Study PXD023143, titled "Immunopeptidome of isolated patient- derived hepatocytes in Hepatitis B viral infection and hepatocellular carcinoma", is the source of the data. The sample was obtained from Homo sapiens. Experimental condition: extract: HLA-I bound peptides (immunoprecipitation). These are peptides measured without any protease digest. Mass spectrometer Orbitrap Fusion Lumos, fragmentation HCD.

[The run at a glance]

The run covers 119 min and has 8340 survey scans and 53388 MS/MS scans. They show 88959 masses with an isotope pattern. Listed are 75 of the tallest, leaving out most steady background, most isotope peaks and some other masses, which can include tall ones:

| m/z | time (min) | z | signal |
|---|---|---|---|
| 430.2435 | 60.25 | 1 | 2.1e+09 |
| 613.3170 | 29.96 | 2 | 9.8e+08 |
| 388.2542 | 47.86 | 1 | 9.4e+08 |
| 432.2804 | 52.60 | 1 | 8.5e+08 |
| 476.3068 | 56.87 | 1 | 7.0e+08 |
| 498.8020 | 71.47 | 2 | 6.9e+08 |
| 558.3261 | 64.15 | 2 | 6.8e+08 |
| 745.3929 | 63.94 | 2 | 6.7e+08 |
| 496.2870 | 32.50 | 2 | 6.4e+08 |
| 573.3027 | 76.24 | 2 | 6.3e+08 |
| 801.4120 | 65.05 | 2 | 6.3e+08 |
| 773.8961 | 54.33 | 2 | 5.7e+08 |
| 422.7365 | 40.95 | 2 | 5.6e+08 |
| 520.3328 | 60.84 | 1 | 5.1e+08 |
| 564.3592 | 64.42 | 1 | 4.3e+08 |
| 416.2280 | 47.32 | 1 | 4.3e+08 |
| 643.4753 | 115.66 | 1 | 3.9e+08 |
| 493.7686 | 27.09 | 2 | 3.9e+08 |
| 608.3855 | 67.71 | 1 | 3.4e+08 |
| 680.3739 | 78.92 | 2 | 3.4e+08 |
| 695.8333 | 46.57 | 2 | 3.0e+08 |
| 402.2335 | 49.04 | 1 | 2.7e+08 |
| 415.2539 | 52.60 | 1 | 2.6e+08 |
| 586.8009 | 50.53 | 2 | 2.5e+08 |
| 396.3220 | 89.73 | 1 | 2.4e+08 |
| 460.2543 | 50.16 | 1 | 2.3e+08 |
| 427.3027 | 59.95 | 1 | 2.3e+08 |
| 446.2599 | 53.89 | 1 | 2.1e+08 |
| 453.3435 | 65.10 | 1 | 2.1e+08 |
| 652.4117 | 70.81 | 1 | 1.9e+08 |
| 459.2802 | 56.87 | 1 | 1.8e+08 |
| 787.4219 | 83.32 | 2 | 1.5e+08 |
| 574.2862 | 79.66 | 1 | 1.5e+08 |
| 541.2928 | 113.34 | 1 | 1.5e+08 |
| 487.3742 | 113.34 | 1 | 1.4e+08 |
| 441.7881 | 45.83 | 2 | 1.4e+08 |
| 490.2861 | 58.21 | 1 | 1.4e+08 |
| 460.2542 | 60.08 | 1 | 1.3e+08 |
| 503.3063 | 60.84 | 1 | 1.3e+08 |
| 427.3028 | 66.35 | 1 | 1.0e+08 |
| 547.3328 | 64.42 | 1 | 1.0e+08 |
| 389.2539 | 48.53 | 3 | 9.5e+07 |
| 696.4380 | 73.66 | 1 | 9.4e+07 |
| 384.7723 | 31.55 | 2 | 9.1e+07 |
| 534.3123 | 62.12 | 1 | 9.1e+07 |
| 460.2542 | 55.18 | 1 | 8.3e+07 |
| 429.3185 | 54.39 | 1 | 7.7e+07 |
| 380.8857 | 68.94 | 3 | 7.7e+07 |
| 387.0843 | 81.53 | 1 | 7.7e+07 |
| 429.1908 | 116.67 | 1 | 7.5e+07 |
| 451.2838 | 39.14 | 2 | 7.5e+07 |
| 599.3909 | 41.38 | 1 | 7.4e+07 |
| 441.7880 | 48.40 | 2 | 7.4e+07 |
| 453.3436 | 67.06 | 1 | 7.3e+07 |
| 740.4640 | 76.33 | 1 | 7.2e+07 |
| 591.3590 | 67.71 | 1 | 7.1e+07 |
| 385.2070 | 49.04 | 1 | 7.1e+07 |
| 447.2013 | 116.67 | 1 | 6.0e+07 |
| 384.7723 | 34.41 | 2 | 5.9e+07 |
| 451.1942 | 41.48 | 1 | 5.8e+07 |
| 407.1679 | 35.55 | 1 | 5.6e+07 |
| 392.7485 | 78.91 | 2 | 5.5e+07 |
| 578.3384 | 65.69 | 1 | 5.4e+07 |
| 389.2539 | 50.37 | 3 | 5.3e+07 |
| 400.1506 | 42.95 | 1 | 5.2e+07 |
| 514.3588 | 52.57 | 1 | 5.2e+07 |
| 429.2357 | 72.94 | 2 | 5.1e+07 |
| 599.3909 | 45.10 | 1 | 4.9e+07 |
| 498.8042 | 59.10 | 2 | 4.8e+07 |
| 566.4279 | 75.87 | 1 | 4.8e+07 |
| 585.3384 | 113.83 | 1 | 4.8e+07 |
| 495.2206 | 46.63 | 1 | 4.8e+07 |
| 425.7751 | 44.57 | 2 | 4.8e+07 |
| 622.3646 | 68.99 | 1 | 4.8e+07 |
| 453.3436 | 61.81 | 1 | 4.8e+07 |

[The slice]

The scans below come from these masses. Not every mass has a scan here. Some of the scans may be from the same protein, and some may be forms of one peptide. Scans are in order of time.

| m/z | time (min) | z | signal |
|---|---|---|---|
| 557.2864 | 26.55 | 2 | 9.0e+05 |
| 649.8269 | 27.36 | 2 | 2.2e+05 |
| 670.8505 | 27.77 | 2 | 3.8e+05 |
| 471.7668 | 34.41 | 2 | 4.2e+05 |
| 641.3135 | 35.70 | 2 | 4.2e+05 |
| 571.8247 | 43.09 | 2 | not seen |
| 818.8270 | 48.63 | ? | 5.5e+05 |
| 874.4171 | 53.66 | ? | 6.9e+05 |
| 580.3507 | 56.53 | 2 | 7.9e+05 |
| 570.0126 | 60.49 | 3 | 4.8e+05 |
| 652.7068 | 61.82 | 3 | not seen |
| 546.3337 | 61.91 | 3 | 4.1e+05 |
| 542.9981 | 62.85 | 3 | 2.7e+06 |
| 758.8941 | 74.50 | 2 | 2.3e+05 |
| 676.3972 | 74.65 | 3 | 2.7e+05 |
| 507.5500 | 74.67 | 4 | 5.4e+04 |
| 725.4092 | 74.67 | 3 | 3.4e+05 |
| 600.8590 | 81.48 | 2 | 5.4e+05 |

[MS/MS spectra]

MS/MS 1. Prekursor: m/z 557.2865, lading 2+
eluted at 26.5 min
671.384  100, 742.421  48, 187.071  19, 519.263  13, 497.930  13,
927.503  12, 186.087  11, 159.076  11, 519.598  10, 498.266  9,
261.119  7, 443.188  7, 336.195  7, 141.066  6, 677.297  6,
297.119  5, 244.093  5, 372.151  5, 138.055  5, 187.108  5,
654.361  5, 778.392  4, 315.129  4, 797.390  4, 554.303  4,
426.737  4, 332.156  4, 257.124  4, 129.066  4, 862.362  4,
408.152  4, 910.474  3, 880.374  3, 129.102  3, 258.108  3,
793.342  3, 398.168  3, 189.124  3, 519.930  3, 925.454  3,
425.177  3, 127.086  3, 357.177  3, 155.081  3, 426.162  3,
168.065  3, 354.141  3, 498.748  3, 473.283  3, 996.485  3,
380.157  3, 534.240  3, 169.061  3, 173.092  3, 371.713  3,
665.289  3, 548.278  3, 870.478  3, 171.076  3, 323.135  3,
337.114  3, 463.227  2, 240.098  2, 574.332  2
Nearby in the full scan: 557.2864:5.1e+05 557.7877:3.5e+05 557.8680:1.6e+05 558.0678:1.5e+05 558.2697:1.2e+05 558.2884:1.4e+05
Top hit: GEGQAPTRQAV (0.99)
Source protein: Acetyl-CoA acetyltransferase, mitochondrial (ACAT1, P24752)
Explained peaks: y2+ at 189.124; y4+ at 473.283; y5+ at 574.332; y6+ at 671.384; y6++ at 336.195; y7+ at 742.421; y7++ at 371.713; y8+ at 870.478; y9+ at 927.503; b2+ at 187.071; b3+ at 244.093; b4+ at 372.151; b5+ at 443.188; b8+ at 797.390; b9+ at 925.454; b9++ at 463.227; b10+ at 996.485; b10++ at 498.748; y6-NH3+ at 654.361; y8-H2O++ at 426.737; y9-NH3+ at 910.474; b2-H2O+ at 169.061; b4-H2O+ at 354.141; b5-H2O+ at 425.177; b5-NH3+ at 426.162; a2+ at 159.076; p-H2O++ at 548.278; internal GQ at 186.087; internal GQA at 257.124; internal EGQ-H2O at 297.119; internal EGQ at 315.129; internal PTRQA at 554.303

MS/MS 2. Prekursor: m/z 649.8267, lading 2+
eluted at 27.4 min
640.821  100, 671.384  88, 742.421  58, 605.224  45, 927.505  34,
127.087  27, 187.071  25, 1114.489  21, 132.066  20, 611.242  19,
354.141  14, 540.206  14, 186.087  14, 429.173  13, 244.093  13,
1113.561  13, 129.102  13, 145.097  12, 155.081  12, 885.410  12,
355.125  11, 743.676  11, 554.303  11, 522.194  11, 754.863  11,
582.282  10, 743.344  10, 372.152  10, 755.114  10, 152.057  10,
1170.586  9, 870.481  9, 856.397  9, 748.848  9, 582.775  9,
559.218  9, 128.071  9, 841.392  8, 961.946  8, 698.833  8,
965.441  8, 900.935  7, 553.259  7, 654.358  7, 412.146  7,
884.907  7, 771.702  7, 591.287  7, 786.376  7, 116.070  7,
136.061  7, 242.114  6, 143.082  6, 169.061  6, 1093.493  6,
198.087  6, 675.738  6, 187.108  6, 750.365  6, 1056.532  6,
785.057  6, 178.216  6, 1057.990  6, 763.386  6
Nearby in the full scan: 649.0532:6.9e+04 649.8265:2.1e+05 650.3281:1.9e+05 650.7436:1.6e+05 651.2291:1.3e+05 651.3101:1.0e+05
Relative to scan 1, the neutral mass is about 185.08 Da heavier. Shared peaks include that scan's y6+, y7+, y8+ and y9+. Moved by the same mass, divided by the ion's charge: that scan's b2+ to 372.152 (b4+ here), b3+ to 429.173 (b5+ here), b10++ to 591.287 (b12++ here).
Top hit: QGGEGQAPTRQAV (0.99)
Source protein: Acetyl-CoA acetyltransferase, mitochondrial (ACAT1, P24752)
Explained peaks: y6+ at 671.384; y7+ at 742.421; y8+ at 870.481; y9+ at 927.505; y11+ at 1113.561; y12+ at 1170.586; b2+ at 186.087; b4+ at 372.152; b5+ at 429.173; b12++ at 591.287; y6-NH3+ at 654.358; b2-NH3+ at 169.061; b4-H2O+ at 354.141; b4-NH3+ at 355.125; b5-NH3+ at 412.146; b6-NH3+ at 540.206; b7-NH3+ at 611.242; b10-NH3+ at 965.441; b11-NH3+ at 1093.493; b12-H2O++ at 582.282; b12-NH3++ at 582.775; p-H2O++ at 640.821; internal GE at 187.071; internal GGE at 244.093; internal PTRQA at 554.303

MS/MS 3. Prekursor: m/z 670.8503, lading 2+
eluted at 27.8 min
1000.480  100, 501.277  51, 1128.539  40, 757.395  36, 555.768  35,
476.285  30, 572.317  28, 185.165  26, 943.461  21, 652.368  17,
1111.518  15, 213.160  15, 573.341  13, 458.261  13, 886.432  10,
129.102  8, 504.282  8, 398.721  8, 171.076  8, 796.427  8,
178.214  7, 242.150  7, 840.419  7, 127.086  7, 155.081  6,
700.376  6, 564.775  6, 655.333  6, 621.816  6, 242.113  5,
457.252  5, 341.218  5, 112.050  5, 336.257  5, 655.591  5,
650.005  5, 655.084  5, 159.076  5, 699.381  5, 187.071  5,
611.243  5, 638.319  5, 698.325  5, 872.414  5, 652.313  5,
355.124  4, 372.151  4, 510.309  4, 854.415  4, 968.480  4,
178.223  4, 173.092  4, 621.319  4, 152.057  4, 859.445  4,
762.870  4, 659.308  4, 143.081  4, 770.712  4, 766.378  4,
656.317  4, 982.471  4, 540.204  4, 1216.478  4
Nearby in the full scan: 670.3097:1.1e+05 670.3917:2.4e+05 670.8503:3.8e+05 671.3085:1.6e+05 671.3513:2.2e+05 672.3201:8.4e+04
Top hit: VLQGGEGQAPTRQ (0.99)
Source protein: Acetyl-CoA acetyltransferase, mitochondrial (ACAT1, P24752)
Explained peaks: y4+ at 501.277; y5+ at 572.317; y6+ at 700.376; y7+ at 757.395; y8+ at 886.432; y9+ at 943.461; y10+ at 1000.480; y11+ at 1128.539; y11++ at 564.775; y12++ at 621.319; b2+ at 213.160; b3+ at 341.218; b9+ at 840.419; y10-H2O+ at 982.471; y11-NH3+ at 1111.518; y11-H2O++ at 555.768; a2+ at 185.165; internal GE-CO at 159.076; internal GE at 187.071; internal LQ at 242.150; internal QGGE at 372.151; y12++ isotope at 621.816

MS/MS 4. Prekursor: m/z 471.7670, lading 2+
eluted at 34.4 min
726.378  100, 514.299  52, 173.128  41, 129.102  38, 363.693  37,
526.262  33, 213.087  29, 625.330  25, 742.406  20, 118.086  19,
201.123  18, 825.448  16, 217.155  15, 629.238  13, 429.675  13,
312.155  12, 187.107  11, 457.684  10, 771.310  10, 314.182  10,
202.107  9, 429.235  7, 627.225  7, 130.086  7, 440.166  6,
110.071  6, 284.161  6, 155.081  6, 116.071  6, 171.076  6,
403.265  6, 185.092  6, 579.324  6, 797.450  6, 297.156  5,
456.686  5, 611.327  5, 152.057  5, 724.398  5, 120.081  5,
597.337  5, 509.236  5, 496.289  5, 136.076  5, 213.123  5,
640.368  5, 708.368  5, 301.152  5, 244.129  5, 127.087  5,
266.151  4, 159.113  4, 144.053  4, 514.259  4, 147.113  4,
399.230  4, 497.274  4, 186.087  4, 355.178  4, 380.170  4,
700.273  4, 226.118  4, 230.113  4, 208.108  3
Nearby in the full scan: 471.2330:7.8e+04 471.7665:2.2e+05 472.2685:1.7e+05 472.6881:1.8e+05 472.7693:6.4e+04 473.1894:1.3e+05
Top hit: TVKGQPDVV (0.98)
Source protein: Acetyl-CoA acetyltransferase, mitochondrial (ACAT1, P24752)
Explained peaks: y1+ at 118.086; y2+ at 217.155; y4+ at 429.235; y7+ at 742.406; b2+ at 201.123; b5+ at 514.299; b7+ at 726.378; b7++ at 363.693; b8+ at 825.448; y7-H2O+ at 724.398; b5-H2O+ at 496.289; b5-NH3+ at 497.274; b7-H2O+ at 708.368; b7-NH3++ at 355.178; a2+ at 173.128; a8+ at 797.450; internal PD-CO at 185.092; internal GQ at 186.087; internal PD at 213.087; internal QP at 226.118; internal PDV at 312.155; internal KGQ at 314.182

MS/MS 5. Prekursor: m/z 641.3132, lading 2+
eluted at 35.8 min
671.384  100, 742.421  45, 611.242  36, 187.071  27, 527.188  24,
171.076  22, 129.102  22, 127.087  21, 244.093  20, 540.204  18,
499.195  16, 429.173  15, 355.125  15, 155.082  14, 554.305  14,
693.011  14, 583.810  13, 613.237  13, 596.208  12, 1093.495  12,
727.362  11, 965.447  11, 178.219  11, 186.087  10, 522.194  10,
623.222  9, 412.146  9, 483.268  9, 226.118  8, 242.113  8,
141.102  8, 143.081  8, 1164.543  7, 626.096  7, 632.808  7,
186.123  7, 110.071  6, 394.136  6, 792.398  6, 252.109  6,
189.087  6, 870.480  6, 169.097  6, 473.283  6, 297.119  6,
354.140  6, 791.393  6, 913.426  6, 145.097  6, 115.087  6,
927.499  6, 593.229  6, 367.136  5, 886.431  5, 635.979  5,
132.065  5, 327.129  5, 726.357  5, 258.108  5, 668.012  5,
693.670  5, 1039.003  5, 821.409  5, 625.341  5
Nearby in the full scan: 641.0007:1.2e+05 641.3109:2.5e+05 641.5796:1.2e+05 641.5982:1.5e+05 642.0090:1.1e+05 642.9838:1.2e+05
Relative to scan 2, this peptide measures about 17.03 Da lighter. The peaks in common include that scan's y6+, y7+, y8+ and y9+. Shifted by that mass: scan 2's b4+ to 355.125, b5+ to 412.146.
Top hit: (pyro)-QGGEGQAPTRQAV (0.99)
Source protein: Acetyl-CoA acetyltransferase, mitochondrial (ACAT1, P24752)
Explained peaks: y4+ at 473.283; y6+ at 671.384; y7+ at 742.421; y8+ at 870.480; y9+ at 927.499; b4+ at 355.125; b5+ at 412.146; b6+ at 540.204; b7+ at 611.242; b10+ at 965.447; b11+ at 1093.495; b12+ at 1164.543; b5-H2O+ at 394.136; b6-H2O+ at 522.194; b7-H2O+ at 593.229; a4+ at 327.129; internal GGE at 244.093; internal PTRQ at 483.268; internal PTRQA at 554.305

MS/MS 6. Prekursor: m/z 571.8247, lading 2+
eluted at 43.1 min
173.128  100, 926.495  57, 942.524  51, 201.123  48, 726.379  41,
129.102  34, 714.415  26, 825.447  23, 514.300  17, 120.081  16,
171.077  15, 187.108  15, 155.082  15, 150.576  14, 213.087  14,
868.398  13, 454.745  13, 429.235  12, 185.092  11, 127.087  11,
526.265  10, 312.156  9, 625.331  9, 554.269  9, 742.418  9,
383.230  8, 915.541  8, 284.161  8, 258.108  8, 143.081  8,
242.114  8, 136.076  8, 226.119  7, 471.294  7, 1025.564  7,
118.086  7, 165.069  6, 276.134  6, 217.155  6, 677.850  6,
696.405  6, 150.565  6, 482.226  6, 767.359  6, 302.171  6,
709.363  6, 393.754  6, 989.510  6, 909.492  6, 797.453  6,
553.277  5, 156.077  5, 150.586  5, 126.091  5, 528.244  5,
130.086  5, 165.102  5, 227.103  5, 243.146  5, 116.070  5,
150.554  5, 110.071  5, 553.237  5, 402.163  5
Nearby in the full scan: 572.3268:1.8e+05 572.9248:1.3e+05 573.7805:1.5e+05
Relative to scan 4, the neutral mass is about 200.12 Da heavier. Recurring here: scan 4's b2+, y1+, y2+ and y4+. Shifted by that mass: that scan's b5+ to 714.415 (b7+ here), b7+ to 926.495 (b9+ here), b8+ to 1025.564 (b10+ here), y7+ to 942.524 (y9+ here).
Top hit: TVTVKGQPDVV (0.99)
Source protein: Acetyl-CoA acetyltransferase, mitochondrial (ACAT1, P24752)
Explained peaks: y1+ at 118.086; y2+ at 217.155; y4+ at 429.235; y9+ at 942.524; b2+ at 201.123; b3+ at 302.171; b7+ at 714.415; b9+ at 926.495; b10+ at 1025.564; b3-H2O+ at 284.161; b4-H2O+ at 383.230; b7-H2O+ at 696.405; b9-H2O++ at 454.745; a2+ at 173.128; internal PD-CO at 185.092; internal PD at 213.087; internal QP at 226.119; internal PDV at 312.156

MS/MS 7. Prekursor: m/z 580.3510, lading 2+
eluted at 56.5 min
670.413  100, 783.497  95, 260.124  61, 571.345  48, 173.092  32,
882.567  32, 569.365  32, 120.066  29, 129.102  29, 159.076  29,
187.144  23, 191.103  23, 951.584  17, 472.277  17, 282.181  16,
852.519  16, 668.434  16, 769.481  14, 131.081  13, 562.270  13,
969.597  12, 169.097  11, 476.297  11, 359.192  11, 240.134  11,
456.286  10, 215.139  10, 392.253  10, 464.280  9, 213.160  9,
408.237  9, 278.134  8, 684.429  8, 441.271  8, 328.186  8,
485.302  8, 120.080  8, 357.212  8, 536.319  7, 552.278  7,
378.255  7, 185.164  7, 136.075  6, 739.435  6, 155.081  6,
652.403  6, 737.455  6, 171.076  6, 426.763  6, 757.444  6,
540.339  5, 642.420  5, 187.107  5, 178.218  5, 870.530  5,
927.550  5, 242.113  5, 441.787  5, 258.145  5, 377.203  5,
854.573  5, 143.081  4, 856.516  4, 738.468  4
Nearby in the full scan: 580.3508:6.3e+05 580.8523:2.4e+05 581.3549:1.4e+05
Top hit: TLKEVVIVSAT (0.99)
Source protein: Acetyl-CoA acetyltransferase, mitochondrial (ACAT1, P24752)
Explained peaks: y1+ at 120.066; y2+ at 191.103; y3+ at 278.134; y4+ at 377.203; b2+ at 215.139; b4+ at 472.277; b5+ at 571.345; b6+ at 670.413; b7+ at 783.497; b7++ at 392.253; b8+ at 882.567; b8++ at 441.787; b9+ at 969.597; b9++ at 485.302; y2-H2O+ at 173.092; y3-H2O+ at 260.124; y4-H2O+ at 359.192; y9-H2O+ at 927.550; y9-H2O++ at 464.280; b6-H2O+ at 652.403; b9-H2O+ at 951.584; b9-H2O++ at 476.297; a2+ at 187.144; a6+ at 642.420; a8+ at 854.573; internal SA-CO at 131.081; internal SA at 159.076; internal VS-H2O at 169.097; internal VI-CO at 185.164; internal VS at 187.107; internal VI at 213.160; internal KE-H2O at 240.134; internal KE at 258.145; internal EVV at 328.186; internal KEV at 357.212; internal EVVI at 441.271

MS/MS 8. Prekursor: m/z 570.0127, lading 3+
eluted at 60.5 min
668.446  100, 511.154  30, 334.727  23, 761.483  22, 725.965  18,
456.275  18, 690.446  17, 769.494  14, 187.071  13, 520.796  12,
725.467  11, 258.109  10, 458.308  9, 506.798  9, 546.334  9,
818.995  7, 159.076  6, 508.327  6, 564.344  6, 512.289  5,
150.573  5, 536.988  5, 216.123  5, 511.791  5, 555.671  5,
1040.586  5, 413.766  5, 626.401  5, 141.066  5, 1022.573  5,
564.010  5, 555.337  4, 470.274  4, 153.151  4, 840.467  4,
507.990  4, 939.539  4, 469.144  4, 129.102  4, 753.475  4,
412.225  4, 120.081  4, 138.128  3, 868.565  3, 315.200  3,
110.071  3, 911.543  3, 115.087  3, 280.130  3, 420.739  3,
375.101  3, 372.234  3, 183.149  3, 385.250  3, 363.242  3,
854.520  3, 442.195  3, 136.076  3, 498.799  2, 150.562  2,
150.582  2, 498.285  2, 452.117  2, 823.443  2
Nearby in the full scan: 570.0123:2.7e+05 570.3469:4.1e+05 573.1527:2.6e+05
Top hit: ADAAKRLNVTPLARIV (0.99)
Source protein: Acetyl-CoA acetyltransferase, mitochondrial (ACAT1, P24752)
Explained peaks: y4+ at 458.308; y6+ at 668.446; y6++ at 334.727; y7+ at 769.494; y7++ at 385.250; y8+ at 868.565; y11++ at 626.401; y12++ at 690.446; y13++ at 725.965; y14++ at 761.483; y14+++ at 507.990; y15++ at 818.995; y15+++ at 546.334; b2+ at 187.071; b3+ at 258.109; b8+ at 840.467; b8++ at 420.739; b9+ at 939.539; b9++ at 470.274; b10+ at 1040.586; b10++ at 520.796; b8-NH3+ at 823.443; b8-NH3++ at 412.225; b10-H2O+ at 1022.573; b10-H2O++ at 511.791; a2+ at 159.076; a9+ at 911.543; p-H2O+++ at 564.010; p++ at 854.520; y14+++ isotope at 508.327; b10-H2O++ isotope at 512.289; p-H2O+++ isotope at 564.344

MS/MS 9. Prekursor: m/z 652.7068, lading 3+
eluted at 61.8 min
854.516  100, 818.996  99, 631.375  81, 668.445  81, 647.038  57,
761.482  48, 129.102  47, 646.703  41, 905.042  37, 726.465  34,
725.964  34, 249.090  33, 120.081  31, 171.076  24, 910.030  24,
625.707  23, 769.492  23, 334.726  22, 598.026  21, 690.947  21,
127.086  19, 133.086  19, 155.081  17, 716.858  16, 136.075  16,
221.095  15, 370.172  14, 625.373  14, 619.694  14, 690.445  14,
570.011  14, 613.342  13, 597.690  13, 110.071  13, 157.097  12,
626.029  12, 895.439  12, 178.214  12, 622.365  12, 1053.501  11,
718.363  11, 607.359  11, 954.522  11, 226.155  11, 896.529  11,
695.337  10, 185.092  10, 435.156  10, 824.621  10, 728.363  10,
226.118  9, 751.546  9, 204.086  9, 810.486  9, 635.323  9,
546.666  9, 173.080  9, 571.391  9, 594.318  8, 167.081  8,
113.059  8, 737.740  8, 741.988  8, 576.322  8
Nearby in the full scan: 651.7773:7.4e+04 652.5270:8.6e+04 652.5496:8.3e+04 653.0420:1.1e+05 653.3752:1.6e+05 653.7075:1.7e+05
Compared with scan 8, this peptide measures about 248.08 Da heavier. Shared peaks include scan 8's y6+, y6++, y7+, y12++, y13++, y14++ and y15++. Shifted by that mass, divided by the ion's charge: scan 8's b2+ to 435.156 (b4+ here), b9++ to 594.318 (b11++ here).
Top hit: M(ox)TADAAKRLNVTPLARIV (0.99)
Source protein: Acetyl-CoA acetyltransferase, mitochondrial (ACAT1, P24752)
Explained peaks: y5+ at 571.391; y6+ at 668.445; y6++ at 334.726; y7+ at 769.492; y12++ at 690.445; y13++ at 725.964; y14++ at 761.482; y15++ at 818.996; y16++ at 854.516; y16+++ at 570.011; y17++ at 905.042; b2+ at 249.090; b4+ at 435.156; b11++ at 594.318; y15-NH3++ at 810.486; y17-NH3++ at 896.529; b2-CH4SO+ at 185.092; a2+ at 221.095; p-CH4SO+++ at 631.375; p-H2O+++ at 646.703; p-H2O+++ isotope at 647.038; y12++ isotope at 690.947; y13++ isotope at 726.465

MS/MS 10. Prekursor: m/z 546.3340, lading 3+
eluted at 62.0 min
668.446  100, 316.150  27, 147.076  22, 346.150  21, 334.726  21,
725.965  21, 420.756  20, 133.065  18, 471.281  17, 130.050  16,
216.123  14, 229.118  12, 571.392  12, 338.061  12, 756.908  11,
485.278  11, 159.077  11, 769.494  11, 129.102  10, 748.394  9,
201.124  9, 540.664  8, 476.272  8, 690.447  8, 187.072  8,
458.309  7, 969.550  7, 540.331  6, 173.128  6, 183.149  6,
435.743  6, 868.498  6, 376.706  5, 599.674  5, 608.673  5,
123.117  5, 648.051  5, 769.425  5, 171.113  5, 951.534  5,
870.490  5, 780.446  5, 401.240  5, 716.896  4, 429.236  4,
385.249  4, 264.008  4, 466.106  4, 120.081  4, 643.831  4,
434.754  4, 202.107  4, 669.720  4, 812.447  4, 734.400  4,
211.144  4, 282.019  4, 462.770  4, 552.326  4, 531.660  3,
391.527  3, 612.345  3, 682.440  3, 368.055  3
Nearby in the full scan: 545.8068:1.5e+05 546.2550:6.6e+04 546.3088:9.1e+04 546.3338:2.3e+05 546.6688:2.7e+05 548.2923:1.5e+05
Compared with scan 8, the neutral mass is about 71.04 Da lighter. Shared peaks include scan 8's y4+, y6+, y6++, y7+, y7++, y12++ and y13++. Shifted by that mass, divided by the ion's charge: scan 8's b3+ to 187.072 (b2+ here), b8+ to 769.425 (b7+ here), b9+ to 868.498 (b8+ here), b9++ to 434.754 (b8++ here), b10+ to 969.550 (b9+ here).
Top hit: DAAKRLNVTPLARIV (0.99)
Source protein: Acetyl-CoA acetyltransferase, mitochondrial (ACAT1, P24752)
Explained peaks: y4+ at 458.309; y5+ at 571.392; y6+ at 668.446; y6++ at 334.726; y7+ at 769.494; y7++ at 385.249; y12++ at 690.447; y13++ at 725.965; b2+ at 187.072; b7+ at 769.425; b8+ at 868.498; b8++ at 434.754; b9+ at 969.550; b9++ at 485.278; b7-NH3++ at 376.706; b9-H2O+ at 951.534; b9-H2O++ at 476.272; a2+ at 159.077; p-H2O+++ at 540.331; internal VT-CO at 173.128; internal PL-CO at 183.149; internal VT at 201.124; internal PL at 211.144; p-H2O+++ isotope at 540.664

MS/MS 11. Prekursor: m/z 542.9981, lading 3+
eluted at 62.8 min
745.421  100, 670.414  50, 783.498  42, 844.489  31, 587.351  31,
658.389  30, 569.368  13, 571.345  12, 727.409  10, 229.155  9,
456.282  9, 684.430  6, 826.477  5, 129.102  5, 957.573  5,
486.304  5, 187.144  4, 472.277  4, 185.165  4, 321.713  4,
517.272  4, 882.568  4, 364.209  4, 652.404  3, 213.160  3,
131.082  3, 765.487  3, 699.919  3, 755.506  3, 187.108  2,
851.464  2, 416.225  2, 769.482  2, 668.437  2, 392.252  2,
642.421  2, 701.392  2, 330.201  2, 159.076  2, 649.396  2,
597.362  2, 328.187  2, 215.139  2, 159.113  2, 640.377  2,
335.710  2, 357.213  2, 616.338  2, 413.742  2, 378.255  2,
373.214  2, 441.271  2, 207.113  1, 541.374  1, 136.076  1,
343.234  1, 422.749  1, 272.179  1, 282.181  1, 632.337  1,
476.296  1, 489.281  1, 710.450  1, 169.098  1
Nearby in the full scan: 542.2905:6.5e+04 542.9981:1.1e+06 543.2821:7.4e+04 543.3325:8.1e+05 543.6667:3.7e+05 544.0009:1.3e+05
Compared with scan 7, this peptide measures about 467.29 Da heavier. Shared peaks include scan 7's b2+, b4+, b5+, b6+, b7+, b7++ and b8+. Moved by the same mass: scan 7's y1+ to 587.351 (y5+ here), y2+ to 658.389 (y6+ here), y3+ to 745.421 (y7+ here), y4+ to 844.489 (y8+ here).
Top hit: TLKEVVIVSATRTPI (0.99)
Source protein: Acetyl-CoA acetyltransferase, mitochondrial (ACAT1, P24752)
Explained peaks: y2+ at 229.155; y3+ at 330.201; y4+ at 486.304; y5+ at 587.351; y6+ at 658.389; y7+ at 745.421; y7++ at 373.214; y8+ at 844.489; y8++ at 422.749; y9+ at 957.573; b2+ at 215.139; b3+ at 343.234; b4+ at 472.277; b5+ at 571.345; b6+ at 670.414; b6++ at 335.710; b7+ at 783.498; b7++ at 392.252; b8+ at 882.568; b12++ at 649.396; b13++ at 699.919; y6-H2O+ at 640.377; y7-H2O+ at 727.409; y7-H2O++ at 364.209; y8-H2O+ at 826.477; y8-H2O++ at 413.742; b6-H2O+ at 652.404; b7-H2O+ at 765.487; b9-H2O++ at 476.296; a2+ at 187.144; a6+ at 642.421; a7+ at 755.506; internal SA-CO at 131.082; internal SA at 159.076; internal VS-CO at 159.113; internal VS-H2O at 169.098; internal VI-CO at 185.165; internal VS at 187.108; internal VI at 213.160; internal EVV at 328.187; internal KEV at 357.213; internal SATR at 416.225; internal EVVI at 441.271; internal KEVV at 456.282

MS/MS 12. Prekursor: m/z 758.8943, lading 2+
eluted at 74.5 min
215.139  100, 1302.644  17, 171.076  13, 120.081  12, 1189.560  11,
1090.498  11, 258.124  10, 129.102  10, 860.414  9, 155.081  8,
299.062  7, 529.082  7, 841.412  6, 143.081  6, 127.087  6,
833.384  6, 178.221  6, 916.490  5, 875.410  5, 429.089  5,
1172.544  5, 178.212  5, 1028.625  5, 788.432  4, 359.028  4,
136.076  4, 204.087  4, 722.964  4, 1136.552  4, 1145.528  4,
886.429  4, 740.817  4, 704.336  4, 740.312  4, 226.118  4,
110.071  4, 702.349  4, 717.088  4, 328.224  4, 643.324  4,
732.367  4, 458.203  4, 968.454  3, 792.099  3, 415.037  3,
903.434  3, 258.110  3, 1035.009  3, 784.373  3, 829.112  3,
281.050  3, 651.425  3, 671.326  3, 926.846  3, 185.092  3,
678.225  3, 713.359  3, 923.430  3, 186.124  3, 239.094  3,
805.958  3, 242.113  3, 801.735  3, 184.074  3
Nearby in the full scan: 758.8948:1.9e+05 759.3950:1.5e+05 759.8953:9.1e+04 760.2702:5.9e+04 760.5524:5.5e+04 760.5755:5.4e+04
Top hit: AWEAGKFGNEVIPV (0.90)
Source protein: Acetyl-CoA acetyltransferase, mitochondrial (ACAT1, P24752)
Explained peaks: y2+ at 215.139; y3+ at 328.224; b2+ at 258.124; b4+ at 458.203; b6+ at 643.324; b10+ at 1090.498; b11+ at 1189.560; b12+ at 1302.644; b11-NH3+ at 1172.544; internal GK at 186.124; internal EAG at 258.110; imm F at 120.081

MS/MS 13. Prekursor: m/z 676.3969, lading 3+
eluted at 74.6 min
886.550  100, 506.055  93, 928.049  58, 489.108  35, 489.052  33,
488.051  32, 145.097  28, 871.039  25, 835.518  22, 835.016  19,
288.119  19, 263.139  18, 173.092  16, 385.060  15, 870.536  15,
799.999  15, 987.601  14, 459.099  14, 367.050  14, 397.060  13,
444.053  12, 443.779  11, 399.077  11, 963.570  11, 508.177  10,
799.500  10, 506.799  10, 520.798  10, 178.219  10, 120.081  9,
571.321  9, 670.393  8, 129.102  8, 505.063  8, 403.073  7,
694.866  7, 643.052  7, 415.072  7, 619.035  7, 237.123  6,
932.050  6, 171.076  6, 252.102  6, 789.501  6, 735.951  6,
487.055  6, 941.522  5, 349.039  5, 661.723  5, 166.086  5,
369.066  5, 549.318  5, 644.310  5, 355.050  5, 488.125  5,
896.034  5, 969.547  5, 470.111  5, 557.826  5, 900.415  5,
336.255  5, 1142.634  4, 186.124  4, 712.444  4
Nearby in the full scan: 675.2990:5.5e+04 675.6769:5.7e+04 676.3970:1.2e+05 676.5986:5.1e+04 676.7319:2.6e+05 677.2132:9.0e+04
Top hit: TADAAKRLNVTPLARIVAF (0.99)
Source protein: Acetyl-CoA acetyltransferase, mitochondrial (ACAT1, P24752)
Explained peaks: y1+ at 166.086; y2+ at 237.123; y7+ at 789.501; y8+ at 886.550; y8++ at 443.779; y9+ at 987.601; y14++ at 799.500; y15++ at 835.016; y16++ at 870.536; y17++ at 928.049; y17+++ at 619.035; y18++ at 963.570; b2+ at 173.092; b3+ at 288.119; b9+ at 941.522; b10++ at 520.798; b11++ at 571.321; b17++ at 896.034; a2+ at 145.097; p-H2O+++ at 670.393; imm F at 120.081; y14++ isotope at 799.999; y15++ isotope at 835.518; y16++ isotope at 871.039

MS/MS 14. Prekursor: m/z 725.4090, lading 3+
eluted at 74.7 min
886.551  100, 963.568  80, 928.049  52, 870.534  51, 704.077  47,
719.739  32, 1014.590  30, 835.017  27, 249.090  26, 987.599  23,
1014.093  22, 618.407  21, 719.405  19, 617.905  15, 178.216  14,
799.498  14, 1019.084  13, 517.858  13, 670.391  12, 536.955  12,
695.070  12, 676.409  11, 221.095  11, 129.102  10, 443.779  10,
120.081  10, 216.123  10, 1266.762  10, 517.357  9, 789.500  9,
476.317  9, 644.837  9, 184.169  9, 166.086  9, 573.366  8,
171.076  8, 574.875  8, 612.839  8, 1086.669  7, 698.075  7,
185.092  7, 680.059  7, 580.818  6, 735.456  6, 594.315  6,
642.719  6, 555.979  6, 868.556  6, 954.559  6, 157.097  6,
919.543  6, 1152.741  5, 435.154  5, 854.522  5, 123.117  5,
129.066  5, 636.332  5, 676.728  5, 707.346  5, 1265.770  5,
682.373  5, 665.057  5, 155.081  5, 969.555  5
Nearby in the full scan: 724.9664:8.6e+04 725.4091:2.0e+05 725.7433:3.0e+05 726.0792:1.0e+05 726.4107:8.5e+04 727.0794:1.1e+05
Against scan 9, this peptide measures about 218.11 Da heavier. Recurring here: that scan's b2+, b4+ and b11++. Shifted by that mass, divided by the ion's charge: scan 9's y5+ to 789.500 (y7+ here), y6+ to 886.551 (y8+ here), y6++ to 443.779 (y8++ here), y7+ to 987.599 (y9+ here), y12++ to 799.498 (y14++ here).
Top hit: M(ox)TADAAKRLNVTPLARIVAF (0.99)
Source protein: Acetyl-CoA acetyltransferase, mitochondrial (ACAT1, P24752)
Explained peaks: y1+ at 166.086; y6+ at 676.409; y7+ at 789.500; y8+ at 886.551; y8++ at 443.779; y9+ at 987.599; y10+ at 1086.669; y13++ at 735.456; y14++ at 799.498; y15++ at 835.017; y16++ at 870.534; y17++ at 928.049; y18++ at 963.568; y18+++ at 642.719; y19++ at 1014.093; b2+ at 249.090; b4+ at 435.154; b11++ at 594.315; b12++ at 644.837; b18++ at 969.555; y17-NH3++ at 919.543; y18-H2O++ at 954.559; b2-CH4SO+ at 185.092; a2+ at 221.095; p-CH4SO+++ at 704.077; p-H2O+++ at 719.405; p-NH3+++ at 719.739; imm F at 120.081; y19++ isotope at 1014.590

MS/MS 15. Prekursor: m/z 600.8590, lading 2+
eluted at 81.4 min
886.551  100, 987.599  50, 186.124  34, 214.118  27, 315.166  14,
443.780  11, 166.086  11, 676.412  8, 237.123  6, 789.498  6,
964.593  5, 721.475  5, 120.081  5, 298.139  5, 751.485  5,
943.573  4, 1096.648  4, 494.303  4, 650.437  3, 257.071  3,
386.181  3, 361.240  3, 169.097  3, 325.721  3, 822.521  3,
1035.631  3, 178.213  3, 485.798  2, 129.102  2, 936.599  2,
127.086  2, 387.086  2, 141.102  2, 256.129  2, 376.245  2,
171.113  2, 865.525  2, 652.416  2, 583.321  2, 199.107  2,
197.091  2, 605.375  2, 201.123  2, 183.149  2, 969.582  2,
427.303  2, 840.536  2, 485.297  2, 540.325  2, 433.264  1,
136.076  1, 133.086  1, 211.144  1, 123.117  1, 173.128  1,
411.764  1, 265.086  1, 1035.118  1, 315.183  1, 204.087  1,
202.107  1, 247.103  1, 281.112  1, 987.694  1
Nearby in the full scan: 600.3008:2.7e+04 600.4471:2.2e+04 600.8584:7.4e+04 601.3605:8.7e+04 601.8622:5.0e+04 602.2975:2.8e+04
Relative to scan 13, this peptide measures about 826.47 Da lighter. Recurring here: scan 13's y1+, y2+, y7+, y8+, y8++ and y9+.
Top hit: NVTPLARIVAF (0.99)
Source protein: Acetyl-CoA acetyltransferase, mitochondrial (ACAT1, P24752)
Explained peaks: y1+ at 166.086; y2+ at 237.123; y5+ at 605.375; y6+ at 676.412; y7+ at 789.498; y8+ at 886.551; y8++ at 443.780; y9+ at 987.599; y9++ at 494.303; b2+ at 214.118; b3+ at 315.166; b8+ at 865.525; b8++ at 433.264; b9+ at 964.593; b10+ at 1035.631; y9-H2O+ at 969.582; y9-H2O++ at 485.297; b2-NH3+ at 197.091; b3-NH3+ at 298.139; a2+ at 186.124; a9+ at 936.599; internal VA at 171.113; internal VT-CO at 173.128; internal PL-CO at 183.149; internal TP at 199.107; internal VT at 201.123; internal PL at 211.144; internal PLARIV at 650.437; imm F at 120.081

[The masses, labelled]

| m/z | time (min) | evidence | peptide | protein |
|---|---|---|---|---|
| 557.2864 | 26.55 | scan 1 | GEGQAPTRQAV | ACAT1 |
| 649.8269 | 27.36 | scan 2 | QGGEGQAPTRQAV | ACAT1 |
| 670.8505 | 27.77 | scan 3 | VLQGGEGQAPTRQ | ACAT1 |
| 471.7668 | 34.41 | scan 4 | TVKGQPDVV | ACAT1 |
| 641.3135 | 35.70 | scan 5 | (pyro)-QGGEGQAPTRQAV | ACAT1 |
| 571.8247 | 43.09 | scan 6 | TVTVKGQPDVV | ACAT1 |
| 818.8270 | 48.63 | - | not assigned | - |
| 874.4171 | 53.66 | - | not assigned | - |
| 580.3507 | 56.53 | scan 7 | TLKEVVIVSAT | ACAT1 |
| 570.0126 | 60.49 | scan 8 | ADAAKRLNVTPLARIV | ACAT1 |
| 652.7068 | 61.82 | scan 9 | M(ox)TADAAKRLNVTPLARIV | ACAT1 |
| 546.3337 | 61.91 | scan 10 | DAAKRLNVTPLARIV | ACAT1 |
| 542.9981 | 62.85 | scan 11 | TLKEVVIVSATRTPI | ACAT1 |
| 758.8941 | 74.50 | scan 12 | AWEAGKFGNEVIPV | ACAT1 |
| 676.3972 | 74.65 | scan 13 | TADAAKRLNVTPLARIVAF | ACAT1 |
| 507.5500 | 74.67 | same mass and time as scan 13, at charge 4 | TADAAKRLNVTPLARIVAF | ACAT1 |
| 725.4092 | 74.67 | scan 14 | M(ox)TADAAKRLNVTPLARIVAF | ACAT1 |
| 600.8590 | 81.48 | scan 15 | NVTPLARIVAF | ACAT1 |

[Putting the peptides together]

- Scans 1, 2, 3, 4, 5, 6, 7, 8, 9, 10, 11, 12, 13, 14 and 15: 14 peptides of Acetyl-CoA acetyltransferase, mitochondrial (ACAT1, P24752). These scans cover residues 38-52, 94-108, 225-249 and 296-315 of its 427 residues.